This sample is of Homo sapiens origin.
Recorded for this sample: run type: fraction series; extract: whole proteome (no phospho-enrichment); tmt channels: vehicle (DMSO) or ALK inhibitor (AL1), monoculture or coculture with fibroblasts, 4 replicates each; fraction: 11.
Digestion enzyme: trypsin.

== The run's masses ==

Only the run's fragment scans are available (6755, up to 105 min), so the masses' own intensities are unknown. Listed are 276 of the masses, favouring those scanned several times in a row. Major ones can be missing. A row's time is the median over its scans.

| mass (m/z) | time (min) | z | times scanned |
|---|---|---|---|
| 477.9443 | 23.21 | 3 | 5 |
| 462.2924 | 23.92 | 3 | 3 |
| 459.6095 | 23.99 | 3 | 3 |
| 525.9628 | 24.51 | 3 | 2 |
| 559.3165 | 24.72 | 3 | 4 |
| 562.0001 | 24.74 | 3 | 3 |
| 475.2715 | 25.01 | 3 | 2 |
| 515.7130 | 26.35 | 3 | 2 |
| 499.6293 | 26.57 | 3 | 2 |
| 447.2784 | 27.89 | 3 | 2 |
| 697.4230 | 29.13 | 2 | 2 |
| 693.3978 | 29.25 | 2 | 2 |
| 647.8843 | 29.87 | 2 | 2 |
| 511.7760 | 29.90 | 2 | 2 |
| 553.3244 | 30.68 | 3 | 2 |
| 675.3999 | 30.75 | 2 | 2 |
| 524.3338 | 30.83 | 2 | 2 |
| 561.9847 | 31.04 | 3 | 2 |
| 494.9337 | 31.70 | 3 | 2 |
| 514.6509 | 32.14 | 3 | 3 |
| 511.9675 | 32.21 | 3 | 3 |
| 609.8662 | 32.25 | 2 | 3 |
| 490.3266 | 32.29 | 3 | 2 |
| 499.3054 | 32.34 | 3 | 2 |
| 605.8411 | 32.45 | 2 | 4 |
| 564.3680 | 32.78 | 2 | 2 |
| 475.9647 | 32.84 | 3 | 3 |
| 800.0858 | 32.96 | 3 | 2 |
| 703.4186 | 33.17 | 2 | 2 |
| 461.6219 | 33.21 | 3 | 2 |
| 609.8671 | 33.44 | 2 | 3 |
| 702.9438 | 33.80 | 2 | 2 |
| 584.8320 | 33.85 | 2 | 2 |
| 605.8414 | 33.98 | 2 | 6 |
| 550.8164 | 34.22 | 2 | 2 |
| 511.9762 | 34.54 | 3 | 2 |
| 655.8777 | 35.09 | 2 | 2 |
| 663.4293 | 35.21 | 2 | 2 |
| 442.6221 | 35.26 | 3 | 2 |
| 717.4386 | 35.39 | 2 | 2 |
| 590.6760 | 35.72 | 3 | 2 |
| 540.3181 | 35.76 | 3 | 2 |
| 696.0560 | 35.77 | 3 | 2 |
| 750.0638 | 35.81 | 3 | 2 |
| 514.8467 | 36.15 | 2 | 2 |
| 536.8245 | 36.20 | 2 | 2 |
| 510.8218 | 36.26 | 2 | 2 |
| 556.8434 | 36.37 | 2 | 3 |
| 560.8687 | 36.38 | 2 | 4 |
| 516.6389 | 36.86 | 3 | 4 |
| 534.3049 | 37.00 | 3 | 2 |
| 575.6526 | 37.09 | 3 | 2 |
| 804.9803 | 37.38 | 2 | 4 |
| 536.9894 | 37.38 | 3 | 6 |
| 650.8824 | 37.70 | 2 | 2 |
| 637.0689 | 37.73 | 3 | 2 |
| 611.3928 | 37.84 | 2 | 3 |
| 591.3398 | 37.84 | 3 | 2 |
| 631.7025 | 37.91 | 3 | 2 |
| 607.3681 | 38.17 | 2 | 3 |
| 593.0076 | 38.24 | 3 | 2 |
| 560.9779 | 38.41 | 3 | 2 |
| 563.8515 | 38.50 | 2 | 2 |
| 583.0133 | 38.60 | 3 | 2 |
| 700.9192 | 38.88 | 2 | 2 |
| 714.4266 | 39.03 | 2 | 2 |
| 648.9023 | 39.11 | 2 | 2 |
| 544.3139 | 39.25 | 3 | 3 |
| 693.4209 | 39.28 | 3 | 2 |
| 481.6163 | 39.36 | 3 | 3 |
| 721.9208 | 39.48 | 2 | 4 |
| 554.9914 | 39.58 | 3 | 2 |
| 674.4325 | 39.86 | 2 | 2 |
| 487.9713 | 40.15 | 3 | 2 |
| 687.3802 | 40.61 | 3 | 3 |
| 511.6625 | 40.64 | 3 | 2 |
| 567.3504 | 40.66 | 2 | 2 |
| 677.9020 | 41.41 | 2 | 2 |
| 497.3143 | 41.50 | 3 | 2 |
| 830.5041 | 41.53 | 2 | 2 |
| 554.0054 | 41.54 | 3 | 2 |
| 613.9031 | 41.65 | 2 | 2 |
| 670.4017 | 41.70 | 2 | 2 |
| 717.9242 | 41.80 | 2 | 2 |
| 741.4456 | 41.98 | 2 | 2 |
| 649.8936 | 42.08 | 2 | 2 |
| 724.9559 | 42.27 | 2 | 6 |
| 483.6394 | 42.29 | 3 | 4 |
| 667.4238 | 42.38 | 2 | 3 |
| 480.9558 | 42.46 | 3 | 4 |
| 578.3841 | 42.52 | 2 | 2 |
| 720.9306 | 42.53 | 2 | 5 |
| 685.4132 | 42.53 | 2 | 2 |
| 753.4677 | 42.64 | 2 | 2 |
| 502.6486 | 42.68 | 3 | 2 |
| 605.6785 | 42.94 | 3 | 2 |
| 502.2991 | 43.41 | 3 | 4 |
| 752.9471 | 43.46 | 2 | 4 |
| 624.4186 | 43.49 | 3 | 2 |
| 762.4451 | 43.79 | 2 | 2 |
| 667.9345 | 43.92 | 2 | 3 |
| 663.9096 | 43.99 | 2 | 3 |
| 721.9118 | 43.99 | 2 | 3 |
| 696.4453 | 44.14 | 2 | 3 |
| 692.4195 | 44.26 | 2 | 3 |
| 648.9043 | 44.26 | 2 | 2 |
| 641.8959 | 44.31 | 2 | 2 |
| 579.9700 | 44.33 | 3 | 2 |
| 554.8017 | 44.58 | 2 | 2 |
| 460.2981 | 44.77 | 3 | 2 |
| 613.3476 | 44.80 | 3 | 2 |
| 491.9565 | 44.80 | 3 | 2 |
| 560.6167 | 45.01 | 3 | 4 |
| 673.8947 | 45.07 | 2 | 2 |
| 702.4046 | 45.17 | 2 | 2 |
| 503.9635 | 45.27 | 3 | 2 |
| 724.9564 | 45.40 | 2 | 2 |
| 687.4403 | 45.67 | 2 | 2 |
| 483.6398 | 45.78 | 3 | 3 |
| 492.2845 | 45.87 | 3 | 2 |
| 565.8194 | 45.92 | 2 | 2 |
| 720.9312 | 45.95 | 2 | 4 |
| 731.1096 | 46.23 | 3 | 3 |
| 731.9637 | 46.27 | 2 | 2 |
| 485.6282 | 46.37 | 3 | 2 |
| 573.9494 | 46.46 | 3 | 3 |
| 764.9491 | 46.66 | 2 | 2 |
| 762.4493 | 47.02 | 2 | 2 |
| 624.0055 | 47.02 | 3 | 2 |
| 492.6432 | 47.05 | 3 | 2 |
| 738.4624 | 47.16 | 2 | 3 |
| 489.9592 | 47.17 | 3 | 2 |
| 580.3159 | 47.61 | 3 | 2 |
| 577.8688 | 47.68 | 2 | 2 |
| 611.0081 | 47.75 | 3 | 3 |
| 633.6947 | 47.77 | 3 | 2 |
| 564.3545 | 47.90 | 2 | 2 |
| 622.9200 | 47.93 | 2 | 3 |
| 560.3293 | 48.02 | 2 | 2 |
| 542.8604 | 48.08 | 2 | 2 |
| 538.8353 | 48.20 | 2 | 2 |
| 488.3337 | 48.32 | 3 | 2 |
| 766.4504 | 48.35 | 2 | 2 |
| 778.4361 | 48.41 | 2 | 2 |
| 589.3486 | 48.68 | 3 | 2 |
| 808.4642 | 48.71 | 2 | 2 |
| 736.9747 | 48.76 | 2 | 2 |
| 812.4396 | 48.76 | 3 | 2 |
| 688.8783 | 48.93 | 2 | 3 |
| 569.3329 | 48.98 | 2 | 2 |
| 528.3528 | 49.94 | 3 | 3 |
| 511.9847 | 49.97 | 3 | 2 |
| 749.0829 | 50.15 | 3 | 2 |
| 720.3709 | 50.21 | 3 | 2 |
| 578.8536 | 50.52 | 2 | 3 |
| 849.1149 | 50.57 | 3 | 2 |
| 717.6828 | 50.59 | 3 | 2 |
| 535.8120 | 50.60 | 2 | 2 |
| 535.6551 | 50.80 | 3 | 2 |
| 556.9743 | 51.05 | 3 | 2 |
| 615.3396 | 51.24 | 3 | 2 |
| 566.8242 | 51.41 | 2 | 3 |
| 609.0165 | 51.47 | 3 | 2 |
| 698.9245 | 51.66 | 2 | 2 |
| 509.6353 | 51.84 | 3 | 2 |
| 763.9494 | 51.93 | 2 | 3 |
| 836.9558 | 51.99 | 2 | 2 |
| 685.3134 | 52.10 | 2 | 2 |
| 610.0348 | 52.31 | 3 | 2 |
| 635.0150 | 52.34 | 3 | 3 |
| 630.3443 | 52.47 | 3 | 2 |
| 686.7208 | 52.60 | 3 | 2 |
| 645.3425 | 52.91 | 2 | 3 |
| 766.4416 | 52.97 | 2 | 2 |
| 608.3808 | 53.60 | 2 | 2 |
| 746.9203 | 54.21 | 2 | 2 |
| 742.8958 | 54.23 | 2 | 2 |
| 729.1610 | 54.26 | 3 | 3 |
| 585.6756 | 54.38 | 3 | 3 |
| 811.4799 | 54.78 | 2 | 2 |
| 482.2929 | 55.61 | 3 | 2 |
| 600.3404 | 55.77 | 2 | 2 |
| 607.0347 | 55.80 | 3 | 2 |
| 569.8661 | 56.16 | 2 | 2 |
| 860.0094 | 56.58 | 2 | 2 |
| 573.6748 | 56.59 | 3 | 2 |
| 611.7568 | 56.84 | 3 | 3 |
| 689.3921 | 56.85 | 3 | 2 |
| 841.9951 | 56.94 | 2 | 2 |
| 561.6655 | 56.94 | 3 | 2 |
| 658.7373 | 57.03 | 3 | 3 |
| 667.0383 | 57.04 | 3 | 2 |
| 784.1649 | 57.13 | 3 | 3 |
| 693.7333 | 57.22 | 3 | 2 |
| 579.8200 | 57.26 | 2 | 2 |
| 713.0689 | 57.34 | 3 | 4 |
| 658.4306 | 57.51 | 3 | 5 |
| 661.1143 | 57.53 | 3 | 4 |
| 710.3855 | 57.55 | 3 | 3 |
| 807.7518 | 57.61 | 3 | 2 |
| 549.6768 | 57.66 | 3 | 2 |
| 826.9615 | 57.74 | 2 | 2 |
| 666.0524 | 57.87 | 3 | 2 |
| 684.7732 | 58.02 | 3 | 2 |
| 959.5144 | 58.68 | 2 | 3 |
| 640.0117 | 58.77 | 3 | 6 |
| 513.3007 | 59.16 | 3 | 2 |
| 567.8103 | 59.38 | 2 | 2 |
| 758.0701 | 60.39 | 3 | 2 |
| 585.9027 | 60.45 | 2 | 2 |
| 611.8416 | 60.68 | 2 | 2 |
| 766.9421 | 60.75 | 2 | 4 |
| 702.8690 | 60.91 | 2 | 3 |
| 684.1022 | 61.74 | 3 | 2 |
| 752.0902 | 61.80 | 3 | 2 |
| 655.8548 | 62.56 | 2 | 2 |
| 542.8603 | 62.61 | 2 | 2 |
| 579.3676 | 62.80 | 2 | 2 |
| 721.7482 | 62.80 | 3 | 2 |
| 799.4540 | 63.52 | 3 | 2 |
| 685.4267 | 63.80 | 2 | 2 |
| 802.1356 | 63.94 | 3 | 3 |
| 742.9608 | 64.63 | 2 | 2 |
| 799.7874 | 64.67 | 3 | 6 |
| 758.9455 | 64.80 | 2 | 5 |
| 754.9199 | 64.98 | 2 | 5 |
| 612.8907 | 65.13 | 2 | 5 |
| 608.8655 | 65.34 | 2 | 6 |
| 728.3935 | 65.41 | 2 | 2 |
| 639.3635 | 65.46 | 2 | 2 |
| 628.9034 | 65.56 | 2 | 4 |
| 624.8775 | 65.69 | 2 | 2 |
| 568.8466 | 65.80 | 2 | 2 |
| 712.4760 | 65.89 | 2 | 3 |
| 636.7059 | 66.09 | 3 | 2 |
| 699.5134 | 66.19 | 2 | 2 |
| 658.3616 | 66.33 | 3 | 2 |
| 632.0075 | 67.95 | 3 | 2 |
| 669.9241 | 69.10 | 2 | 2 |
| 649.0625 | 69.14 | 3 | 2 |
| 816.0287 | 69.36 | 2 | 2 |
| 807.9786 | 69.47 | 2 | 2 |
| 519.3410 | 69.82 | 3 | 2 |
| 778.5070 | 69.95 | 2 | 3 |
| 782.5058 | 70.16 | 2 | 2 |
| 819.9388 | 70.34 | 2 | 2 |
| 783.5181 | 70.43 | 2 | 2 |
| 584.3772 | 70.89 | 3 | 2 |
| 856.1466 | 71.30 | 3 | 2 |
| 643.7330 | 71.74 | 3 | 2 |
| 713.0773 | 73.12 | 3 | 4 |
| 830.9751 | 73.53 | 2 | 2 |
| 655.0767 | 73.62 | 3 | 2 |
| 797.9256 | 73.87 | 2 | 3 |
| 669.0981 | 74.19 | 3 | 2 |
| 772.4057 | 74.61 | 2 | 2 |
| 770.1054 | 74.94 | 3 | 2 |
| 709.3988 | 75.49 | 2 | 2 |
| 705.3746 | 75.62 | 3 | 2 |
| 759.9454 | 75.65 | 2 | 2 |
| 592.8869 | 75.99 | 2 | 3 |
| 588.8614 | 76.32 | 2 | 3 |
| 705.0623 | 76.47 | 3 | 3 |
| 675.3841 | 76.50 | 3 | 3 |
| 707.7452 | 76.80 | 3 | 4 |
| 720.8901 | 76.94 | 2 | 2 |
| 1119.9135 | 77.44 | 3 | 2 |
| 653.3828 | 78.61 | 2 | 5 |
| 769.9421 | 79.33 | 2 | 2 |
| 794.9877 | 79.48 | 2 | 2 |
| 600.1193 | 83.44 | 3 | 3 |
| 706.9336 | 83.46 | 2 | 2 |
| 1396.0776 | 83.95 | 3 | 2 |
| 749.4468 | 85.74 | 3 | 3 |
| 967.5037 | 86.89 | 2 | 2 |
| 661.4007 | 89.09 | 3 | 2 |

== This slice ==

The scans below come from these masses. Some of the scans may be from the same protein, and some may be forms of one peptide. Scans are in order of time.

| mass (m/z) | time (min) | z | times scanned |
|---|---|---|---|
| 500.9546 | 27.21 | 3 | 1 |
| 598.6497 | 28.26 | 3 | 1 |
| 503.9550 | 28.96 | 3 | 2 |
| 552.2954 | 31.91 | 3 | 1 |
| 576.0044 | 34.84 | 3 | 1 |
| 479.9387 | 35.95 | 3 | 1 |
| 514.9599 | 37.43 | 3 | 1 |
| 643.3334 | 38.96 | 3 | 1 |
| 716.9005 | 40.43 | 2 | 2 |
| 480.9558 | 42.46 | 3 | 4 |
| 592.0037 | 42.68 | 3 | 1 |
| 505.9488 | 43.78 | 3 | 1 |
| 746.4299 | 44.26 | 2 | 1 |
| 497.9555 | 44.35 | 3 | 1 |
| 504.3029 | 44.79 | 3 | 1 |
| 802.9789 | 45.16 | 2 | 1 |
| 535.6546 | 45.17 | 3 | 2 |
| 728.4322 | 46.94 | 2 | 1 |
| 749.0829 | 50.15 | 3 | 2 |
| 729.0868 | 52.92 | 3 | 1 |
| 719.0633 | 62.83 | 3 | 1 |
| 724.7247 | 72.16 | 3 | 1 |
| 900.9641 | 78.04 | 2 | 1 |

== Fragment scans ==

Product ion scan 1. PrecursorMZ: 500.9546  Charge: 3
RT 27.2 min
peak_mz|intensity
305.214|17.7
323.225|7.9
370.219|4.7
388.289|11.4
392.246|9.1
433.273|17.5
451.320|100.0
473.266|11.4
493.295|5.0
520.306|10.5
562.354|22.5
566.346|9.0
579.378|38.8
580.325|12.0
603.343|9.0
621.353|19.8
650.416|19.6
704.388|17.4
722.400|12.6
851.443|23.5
Likeliest peptide: (+304.21)-QSTTEAQK(+304.21)
Reliability: secure, 99%
Assignments:
ion	m/z
intact tag	305.214
b1+	433.273
y1+	451.320
b2+	520.306
y2-NH3+	562.354
y2+	579.378
b3-H2O+	603.343
b3+	621.353
y3+	650.416
b4-H2O+	704.388
b4+	722.400
b5+	851.443

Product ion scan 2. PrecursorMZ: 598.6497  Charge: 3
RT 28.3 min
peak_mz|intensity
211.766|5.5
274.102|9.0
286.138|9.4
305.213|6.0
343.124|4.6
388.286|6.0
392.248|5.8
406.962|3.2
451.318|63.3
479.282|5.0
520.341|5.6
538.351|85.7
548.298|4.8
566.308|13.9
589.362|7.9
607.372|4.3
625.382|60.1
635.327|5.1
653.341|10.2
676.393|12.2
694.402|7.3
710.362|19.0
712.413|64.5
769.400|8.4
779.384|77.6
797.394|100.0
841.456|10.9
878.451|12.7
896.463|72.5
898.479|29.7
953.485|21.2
Likeliest peptide: (+304.21)-SSSSGSVGESSSK(+304.21)
Reliability: secure, 99%
Assignments:
ion	m/z
GES internal	274.102
VGE internal	286.138
intact tag	305.213
b1+	392.248
y1+	451.318
b2+	479.282
y2-H2O+	520.341
y2+	538.351
b3-H2O+	548.298
b3+	566.308
y3-H2O+	607.372
y3+	625.382
b4-H2O+	635.327
b4+	653.341
y4-H2O+	694.402
b5+	710.362
y4+	712.413
a6+	769.400
b6-H2O+	779.384
b6+	797.394
y5+	841.456
b7-H2O+	878.451
b7+	896.463
y6+	898.479
b8+	953.485

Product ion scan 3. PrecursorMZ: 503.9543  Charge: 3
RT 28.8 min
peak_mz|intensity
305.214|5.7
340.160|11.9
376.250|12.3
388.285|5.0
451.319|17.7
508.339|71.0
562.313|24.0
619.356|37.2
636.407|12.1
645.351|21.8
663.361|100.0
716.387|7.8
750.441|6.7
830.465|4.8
Likeliest peptide: (+304.21)-AEGTPNQGK(+304.21)
Reliability: secure, 99%
Assignments:
ion	m/z
intact tag	305.214
PNQ internal	340.160
b1+	376.250
y1+	451.319
y2+	508.339
b3+	562.313
b4-H2O+	645.351
b4+	663.361
y4+	750.441
y5-NH3+	830.465

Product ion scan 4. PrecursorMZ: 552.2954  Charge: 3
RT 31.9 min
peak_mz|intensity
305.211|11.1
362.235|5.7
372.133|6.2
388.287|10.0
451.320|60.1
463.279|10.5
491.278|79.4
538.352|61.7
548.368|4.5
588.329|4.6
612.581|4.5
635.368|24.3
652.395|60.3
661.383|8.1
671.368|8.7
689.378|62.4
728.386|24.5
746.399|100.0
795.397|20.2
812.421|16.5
Likeliest peptide: (+304.21)-GEPTGPC(+57.02)NSK(+304.21)
Reliability: secure, 99%
Assignments:
ion	m/z
b1+	362.235
PC(+57.02)N internal	372.133
y1+	451.320
a2+	463.279
b2+	491.278
y2+	538.352
b3+	588.329
y3-NH3+	635.368
y3+	652.395
a4+	661.383
b4-H2O+	671.368
b4+	689.378
b5-H2O+	728.386
b5+	746.399
y4-NH3+	795.397
y4+	812.421

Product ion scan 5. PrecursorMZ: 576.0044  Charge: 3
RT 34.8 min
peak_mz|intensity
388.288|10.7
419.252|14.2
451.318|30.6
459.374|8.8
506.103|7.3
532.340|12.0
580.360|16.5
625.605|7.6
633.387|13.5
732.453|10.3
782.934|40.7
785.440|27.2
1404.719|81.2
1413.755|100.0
Likeliest peptide: (+304.21)-NITVREEEK(+304.21)
Reliability: secure, 99%
Assignments:
ion	m/z
b1+	419.252
y1+	451.318
b2+	532.340
y2+	580.360
b3+	633.387
b4+	732.453

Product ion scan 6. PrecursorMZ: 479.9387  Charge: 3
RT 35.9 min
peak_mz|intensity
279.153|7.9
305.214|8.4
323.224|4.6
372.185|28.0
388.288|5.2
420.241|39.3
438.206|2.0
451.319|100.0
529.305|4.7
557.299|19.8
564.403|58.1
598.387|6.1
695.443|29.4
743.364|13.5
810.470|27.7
Likeliest peptide: (+304.21)-DHADMLK(+304.21)
Reliability: secure, 99%
Assignments:
ion	m/z
b2++	279.153
intact tag	305.214
b4++	372.185
b1+	420.241
y1+	451.319
a2+	529.305
b2+	557.299
y2+	564.403
y3+	695.443
b4+	743.364
y4+	810.470

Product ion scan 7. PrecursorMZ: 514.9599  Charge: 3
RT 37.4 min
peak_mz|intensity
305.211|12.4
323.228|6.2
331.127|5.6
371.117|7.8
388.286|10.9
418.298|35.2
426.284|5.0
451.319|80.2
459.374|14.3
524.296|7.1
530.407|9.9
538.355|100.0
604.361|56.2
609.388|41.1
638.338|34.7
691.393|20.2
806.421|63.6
Likeliest peptide: (+304.21)-LADSDQASK(+304.21)
Reliability: secure, 99%
Assignments:
ion	m/z
intact tag	305.211
SDQ internal	331.127
b1+	418.298
y1+	451.319
y2+	538.355
b3+	604.361
y3+	609.388
b4+	691.393
b5+	806.421

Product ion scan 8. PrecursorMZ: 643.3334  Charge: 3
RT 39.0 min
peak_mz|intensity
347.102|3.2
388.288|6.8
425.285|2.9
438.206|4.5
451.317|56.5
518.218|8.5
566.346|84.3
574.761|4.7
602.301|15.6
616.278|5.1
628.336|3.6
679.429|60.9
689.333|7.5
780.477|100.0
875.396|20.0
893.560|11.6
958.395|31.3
Likeliest peptide: (+304.21)-C(+57.02)HSGEC(+57.02)ITLDK(+304.21)
Reliability: secure, 99%
Assignments:
ion	m/z
GEC(+57.02) internal	347.102
b5++	438.206
y1+	451.317
b6++	518.218
y2+	566.346
b7++	574.761
b2+	602.301
b8-H2O++	616.278
y3+	679.429
b3+	689.333
y4+	780.477
b5+	875.396
y5+	893.560

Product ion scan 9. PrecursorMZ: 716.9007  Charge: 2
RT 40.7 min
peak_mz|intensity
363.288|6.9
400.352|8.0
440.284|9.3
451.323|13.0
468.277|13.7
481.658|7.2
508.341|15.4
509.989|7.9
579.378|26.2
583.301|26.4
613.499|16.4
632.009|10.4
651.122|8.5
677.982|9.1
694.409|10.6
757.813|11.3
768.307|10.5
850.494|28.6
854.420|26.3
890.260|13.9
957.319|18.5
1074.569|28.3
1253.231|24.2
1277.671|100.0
Likeliest peptide: (+304.21)-YDGVDAGK(+304.21)
Reliability: secure, 99%
Assignments:
ion	m/z
a1+	440.284
y1+	451.323
b1+	468.277
y2+	508.341
y3+	579.378
b2+	583.301
y4+	694.409
y6+	850.494
b5+	854.420

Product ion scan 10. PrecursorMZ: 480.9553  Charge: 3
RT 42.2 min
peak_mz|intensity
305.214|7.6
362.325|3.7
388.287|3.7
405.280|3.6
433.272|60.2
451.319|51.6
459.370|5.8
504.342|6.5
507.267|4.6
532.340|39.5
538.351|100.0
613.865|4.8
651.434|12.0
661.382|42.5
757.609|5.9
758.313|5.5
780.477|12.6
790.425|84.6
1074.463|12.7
Likeliest peptide: (+304.21)-QVEELSK(+304.21)
Reliability: secure, 99%
Assignments:
ion	m/z
intact tag	305.214
a1+	405.280
b1+	433.272
y1+	451.319
a2+	504.342
b2+	532.340
y2+	538.351
y3+	651.434
b3+	661.382
y4+	780.477
b4+	790.425

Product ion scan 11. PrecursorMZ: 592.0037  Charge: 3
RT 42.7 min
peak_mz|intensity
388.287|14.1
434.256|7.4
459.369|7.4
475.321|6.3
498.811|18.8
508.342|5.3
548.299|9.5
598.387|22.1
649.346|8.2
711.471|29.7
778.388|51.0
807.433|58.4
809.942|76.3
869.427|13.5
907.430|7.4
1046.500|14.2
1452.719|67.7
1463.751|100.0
Likeliest peptide: (+304.21)-ENTEERLFK(+304.21)
Reliability: secure, 99%
Assignments:
ion	m/z
b1+	434.256
y5++	498.811
b2+	548.299
y2+	598.387
b3+	649.346
y3+	711.471
b4+	778.388
b5+	907.430
b6-NH3+	1046.500

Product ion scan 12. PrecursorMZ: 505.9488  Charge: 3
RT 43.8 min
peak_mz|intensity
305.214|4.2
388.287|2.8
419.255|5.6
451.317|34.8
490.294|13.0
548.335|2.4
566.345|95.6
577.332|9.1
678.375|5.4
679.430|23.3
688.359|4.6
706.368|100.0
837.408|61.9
Likeliest peptide: (+304.21)-NASEMIDK(+304.21)
Reliability: secure, 99%
Assignments:
ion	m/z
intact tag	305.214
b1+	419.255
y1+	451.317
b2+	490.294
y2-H2O+	548.335
y2+	566.345
a4+	678.375
y3+	679.430
b4-H2O+	688.359
b4+	706.368
b5+	837.408

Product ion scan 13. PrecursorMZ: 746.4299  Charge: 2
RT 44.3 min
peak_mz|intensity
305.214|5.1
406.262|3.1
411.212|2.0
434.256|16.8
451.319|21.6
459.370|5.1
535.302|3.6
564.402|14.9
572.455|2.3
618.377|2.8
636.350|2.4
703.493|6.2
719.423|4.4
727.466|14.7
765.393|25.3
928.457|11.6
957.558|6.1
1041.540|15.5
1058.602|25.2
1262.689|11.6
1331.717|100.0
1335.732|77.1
Likeliest peptide: (+304.21)-ETTEYLK(+304.21)
Reliability: secure, 99%
Assignments:
ion	m/z
intact tag	305.214
a1+	406.262
b1+	434.256
y1+	451.319
b2+	535.302
y2+	564.402
b3+	636.350
y3+	727.466
b4+	765.393
b5+	928.457
y5+	957.558
b6+	1041.540
y6+	1058.602

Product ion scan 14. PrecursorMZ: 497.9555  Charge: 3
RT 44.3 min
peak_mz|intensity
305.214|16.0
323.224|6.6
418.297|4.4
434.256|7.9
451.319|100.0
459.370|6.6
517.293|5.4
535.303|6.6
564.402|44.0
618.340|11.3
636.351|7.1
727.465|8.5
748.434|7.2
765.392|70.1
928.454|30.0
The same neutral mass as scan 13, at another charge and at about the same time. Recurring here: scan 13's b1+, b2+, b3+, b4+, b5+, y1+, y2+ and y3+.
Likeliest peptide: (+304.21)-ETTEYLK(+304.21)
Reliability: secure, 99%
Assignments:
ion	m/z
intact tag	305.214
b1+	434.256
y1+	451.319
b2-H2O+	517.293
b2+	535.303
y2+	564.402
b3-H2O+	618.340
b3+	636.351
y3+	727.465
b4+	765.392
b5+	928.454

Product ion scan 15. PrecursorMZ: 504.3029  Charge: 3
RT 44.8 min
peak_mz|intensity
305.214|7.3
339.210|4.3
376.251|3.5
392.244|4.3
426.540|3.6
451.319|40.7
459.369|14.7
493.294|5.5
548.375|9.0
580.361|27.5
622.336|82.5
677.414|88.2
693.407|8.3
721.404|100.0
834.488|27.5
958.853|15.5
Likeliest peptide: (+304.21)-STEVLPEK(+304.21)
Reliability: secure, 99%
Assignments:
ion	m/z
intact tag	305.214
y3++	339.210
b1+	392.244
y1+	451.319
b2+	493.294
y2+	580.361
b3+	622.336
y3+	677.414
a4+	693.407
b4+	721.404
b5+	834.488

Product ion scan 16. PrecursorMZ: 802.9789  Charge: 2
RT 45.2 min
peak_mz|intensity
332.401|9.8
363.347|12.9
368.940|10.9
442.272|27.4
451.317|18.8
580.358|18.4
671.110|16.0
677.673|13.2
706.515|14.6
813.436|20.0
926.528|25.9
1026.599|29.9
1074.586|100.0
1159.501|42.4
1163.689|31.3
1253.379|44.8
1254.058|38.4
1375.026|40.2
Likeliest peptide: (+304.21)-HLEEIVEK(+304.21)
Reliability: secure, 99%
Assignments:
ion	m/z
b1+	442.272
y1+	451.317
y2+	580.358
b4+	813.436
b5+	926.528
y7+	1163.689

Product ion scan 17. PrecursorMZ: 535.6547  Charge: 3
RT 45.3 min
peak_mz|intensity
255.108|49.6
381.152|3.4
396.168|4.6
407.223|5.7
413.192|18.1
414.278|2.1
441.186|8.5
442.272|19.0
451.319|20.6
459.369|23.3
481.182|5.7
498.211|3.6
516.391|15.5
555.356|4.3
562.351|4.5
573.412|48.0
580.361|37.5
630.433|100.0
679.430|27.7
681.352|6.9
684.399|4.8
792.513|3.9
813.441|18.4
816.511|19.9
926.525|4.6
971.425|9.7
The same neutral mass as scan 16, at another charge and at about the same time. Recurring here: scan 16's b1+, b4+, b5+, y1+ and y2+.
Likeliest peptide: (+304.21)-HLEEIVEK(+304.21)
Reliability: secure, 99%
Assignments:
ion	m/z
b4++	407.223
a1+	414.278
b1+	442.272
y1+	451.319
b2+	555.356
y2-H2O+	562.351
y2+	580.361
y3+	679.430
b3+	684.399
y4+	792.513
b4+	813.441
b5+	926.525

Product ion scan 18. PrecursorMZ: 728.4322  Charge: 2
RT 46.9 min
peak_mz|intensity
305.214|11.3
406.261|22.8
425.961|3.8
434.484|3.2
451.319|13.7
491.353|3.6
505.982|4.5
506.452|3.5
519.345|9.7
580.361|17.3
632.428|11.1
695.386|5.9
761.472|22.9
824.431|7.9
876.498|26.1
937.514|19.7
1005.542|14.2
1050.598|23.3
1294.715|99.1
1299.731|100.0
Likeliest peptide: (+304.21)-TILEDEK(+304.21)
Reliability: secure, 99%
Assignments:
ion	m/z
intact tag	305.214
b1+	406.261
y1+	451.319
a2+	491.353
b2+	519.345
y2+	580.361
b3+	632.428
y3+	695.386
b4+	761.472
y4+	824.431
b5+	876.498
y5+	937.514
b6+	1005.542
y6+	1050.598

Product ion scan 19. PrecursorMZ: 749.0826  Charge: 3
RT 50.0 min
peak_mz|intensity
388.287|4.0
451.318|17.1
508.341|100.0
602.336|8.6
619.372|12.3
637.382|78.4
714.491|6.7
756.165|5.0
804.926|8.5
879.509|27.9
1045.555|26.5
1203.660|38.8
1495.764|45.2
Likeliest peptide: (+304.21)-VRALEESNYELEGK(+304.21)
Reliability: probable, 90%
Assignments:
ion	m/z
y1+	451.318
y2+	508.341
b8++	602.336
y3-H2O+	619.372
y3+	637.382
b11++	804.926
y5+	879.509
b8+	1203.660
b10+	1495.764

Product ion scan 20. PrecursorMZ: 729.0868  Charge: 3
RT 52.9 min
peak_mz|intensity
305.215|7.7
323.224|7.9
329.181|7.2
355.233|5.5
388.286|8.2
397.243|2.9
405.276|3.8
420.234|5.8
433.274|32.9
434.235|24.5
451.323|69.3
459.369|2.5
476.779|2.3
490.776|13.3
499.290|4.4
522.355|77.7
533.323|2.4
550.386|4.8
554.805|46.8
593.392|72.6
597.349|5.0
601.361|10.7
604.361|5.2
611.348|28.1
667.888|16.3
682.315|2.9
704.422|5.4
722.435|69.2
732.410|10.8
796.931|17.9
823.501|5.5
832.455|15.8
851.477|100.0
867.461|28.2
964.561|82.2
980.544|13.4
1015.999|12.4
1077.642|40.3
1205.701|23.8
Likeliest peptide: (+304.21)-QPAEHLQLLEEAAK(+304.21)
Reliability: secure, 99%
Assignments:
ion	m/z
intact tag	305.215
LQL internal	355.233
a1+	405.276
b1+	433.274
b5++	434.235
y1+	451.323
b6++	490.776
y2+	522.355
b7++	554.805
y3+	593.392
b3+	601.361
b8++	611.348
b9++	667.888
y4-H2O+	704.422
y4+	722.435
b10++	732.410
b11++	796.931
b12++	832.455
y5+	851.477
b5+	867.461
y6+	964.561
b6+	980.544
y7+	1077.642
y8+	1205.701

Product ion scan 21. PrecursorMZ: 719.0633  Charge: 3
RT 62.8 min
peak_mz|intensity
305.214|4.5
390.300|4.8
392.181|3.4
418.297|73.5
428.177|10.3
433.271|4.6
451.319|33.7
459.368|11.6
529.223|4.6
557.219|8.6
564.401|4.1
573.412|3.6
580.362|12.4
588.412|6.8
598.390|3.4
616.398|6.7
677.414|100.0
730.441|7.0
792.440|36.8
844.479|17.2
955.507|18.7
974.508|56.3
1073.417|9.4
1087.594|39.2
Likeliest peptide: (+304.21)-IPTNDELLYDPEK(+304.21)
Reliability: secure, 99%
Assignments:
ion	m/z
intact tag	305.214
a1+	390.300
LYD internal	392.181
b1+	418.297
PTND internal	428.177
y1+	451.319
PTNDE internal	557.219
y2+	580.362
b3-H2O+	598.390
b3+	616.398
y3+	677.414
b4+	730.441
y4+	792.440
y5+	955.507
b6+	974.508
b7+	1087.594

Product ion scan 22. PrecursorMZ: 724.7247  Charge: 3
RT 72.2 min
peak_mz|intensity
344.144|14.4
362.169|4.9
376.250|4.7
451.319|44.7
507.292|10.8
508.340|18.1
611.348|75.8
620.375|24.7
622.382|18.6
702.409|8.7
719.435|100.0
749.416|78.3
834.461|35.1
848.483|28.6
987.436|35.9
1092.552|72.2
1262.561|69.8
Likeliest peptide: (+304.21)-AMIEVEDFVDPNGK(+304.21)
Reliability: secure, 99%
Assignments:
ion	m/z
VED internal	344.144
DFV internal	362.169
b1+	376.250
y1+	451.319
b2+	507.292
y2+	508.340
b3+	620.375
y3+	622.382
y4-NH3+	702.409
y4+	719.435
b4+	749.416
y5+	834.461
b5+	848.483
b7+	1092.552

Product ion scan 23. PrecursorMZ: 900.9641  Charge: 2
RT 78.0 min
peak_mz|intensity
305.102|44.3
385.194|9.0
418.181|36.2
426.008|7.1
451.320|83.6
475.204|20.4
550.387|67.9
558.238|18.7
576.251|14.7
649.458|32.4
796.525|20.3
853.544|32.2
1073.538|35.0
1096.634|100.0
Likeliest peptide: (+42.01)-MMLGTEGGEGFVVK(+304.21)
Reliability: secure, 99%
Assignments:
ion	m/z
b2+	305.102
b3+	418.181
y1+	451.320
b4+	475.204
y2+	550.387
b5-H2O+	558.238
b5+	576.251
y3+	649.458
y4+	796.525
y5+	853.544
y8+	1096.634

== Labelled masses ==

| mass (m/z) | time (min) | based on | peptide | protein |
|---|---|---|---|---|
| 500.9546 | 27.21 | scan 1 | (+304.21)-QSTTEAQK(+304.21) | NUMA1 |
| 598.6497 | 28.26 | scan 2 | (+304.21)-SSSSGSVGESSSK(+304.21) | KRT10 (or a close relative), a contaminant |
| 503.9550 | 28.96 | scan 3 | (+304.21)-AEGTPNQGK(+304.21) | RRBP1 |
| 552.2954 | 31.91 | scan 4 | (+304.21)-GEPTGPC(+57.02)NSK(+304.21) | JCAD |
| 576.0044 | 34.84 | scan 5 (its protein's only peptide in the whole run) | (+304.21)-NITVREEEK(+304.21) | SNRNP200 (rests on one peptide) |
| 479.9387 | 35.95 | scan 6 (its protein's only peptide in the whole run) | (+304.21)-DHADMLK(+304.21) | GGCX (rests on one peptide) |
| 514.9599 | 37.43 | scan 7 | (+304.21)-LADSDQASK(+304.21) | NUMA1 |
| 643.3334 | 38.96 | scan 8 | (+304.21)-C(+57.02)HSGEC(+57.02)ITLDK(+304.21) | LDLR |
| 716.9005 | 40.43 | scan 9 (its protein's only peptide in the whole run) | (+304.21)-YDGVDAGK(+304.21) | HMGCS1 (rests on one peptide) |
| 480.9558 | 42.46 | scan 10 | (+304.21)-QVEELSK(+304.21) | NUMA1 (or a close relative) |
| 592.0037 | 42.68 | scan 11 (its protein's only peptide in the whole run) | (+304.21)-ENTEERLFK(+304.21) | SERPINB6 (rests on one peptide) |
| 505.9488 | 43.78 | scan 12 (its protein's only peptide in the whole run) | (+304.21)-NASEMIDK(+304.21) | ATP5F1C (rests on one peptide) |
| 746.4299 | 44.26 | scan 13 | (+304.21)-ETTEYLK(+304.21) | UTRN |
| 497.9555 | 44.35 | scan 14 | (+304.21)-ETTEYLK(+304.21) | UTRN |
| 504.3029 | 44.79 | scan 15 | (+304.21)-STEVLPEK(+304.21) | UTRN |
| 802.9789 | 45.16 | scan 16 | (+304.21)-HLEEIVEK(+304.21) | RRBP1 |
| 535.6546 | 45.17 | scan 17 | (+304.21)-HLEEIVEK(+304.21) | RRBP1 |
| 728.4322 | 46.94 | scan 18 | (+304.21)-TILEDEK(+304.21) | LDLR |
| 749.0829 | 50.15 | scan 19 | (+304.21)-VRALEESNYELEGK(+304.21) | KRT10 (or a close relative), a contaminant |
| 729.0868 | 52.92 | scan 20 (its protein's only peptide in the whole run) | (+304.21)-QPAEHLQLLEEAAK(+304.21) | MCM5 (rests on one peptide) |
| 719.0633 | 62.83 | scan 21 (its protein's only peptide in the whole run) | (+304.21)-IPTNDELLYDPEK(+304.21) | EAPP (rests on one peptide) |
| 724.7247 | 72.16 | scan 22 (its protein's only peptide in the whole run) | (+304.21)-AMIEVEDFVDPNGK(+304.21) | GBF1 (rests on one peptide) |
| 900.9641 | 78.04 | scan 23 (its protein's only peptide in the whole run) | (+42.01)-MMLGTEGGEGFVVK(+304.21) | HNRNPH1 (rests on one peptide) |

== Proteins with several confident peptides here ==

- Scans 1, 7 and 10: 3 peptides of Nuclear mitotic apparatus protein 1 (NUMA1, Q14980). These scans cover residues 1550-1556, 1558-1566 and 2025-2032 of its 2115 residues. 1 of the peptides could also come from a close relative.
- Scans 2 and 19: 2 peptides of Keratin, type I cytoskeletal 10 (KRT10, P13645), a common contaminant. These scans cover residues 164-177 and 568-580 of its 584 residues.
- Scans 3, 16 and 17: 2 peptides of Ribosome-binding protein 1 (RRBP1, Q9P2E9). These scans cover residues 222-230 and 1176-1183 of its 1410 residues.
- Scans 8 and 18: 2 peptides of Low-density lipoprotein receptor (LDLR, P01130). These scans cover residues 284-294 and 597-603 of its 860 residues.
- Scans 13, 14 and 15: 2 peptides of Utrophin (UTRN, P46939). These scans cover residues 1258-1265 and 2415-2421 of its 3433 residues.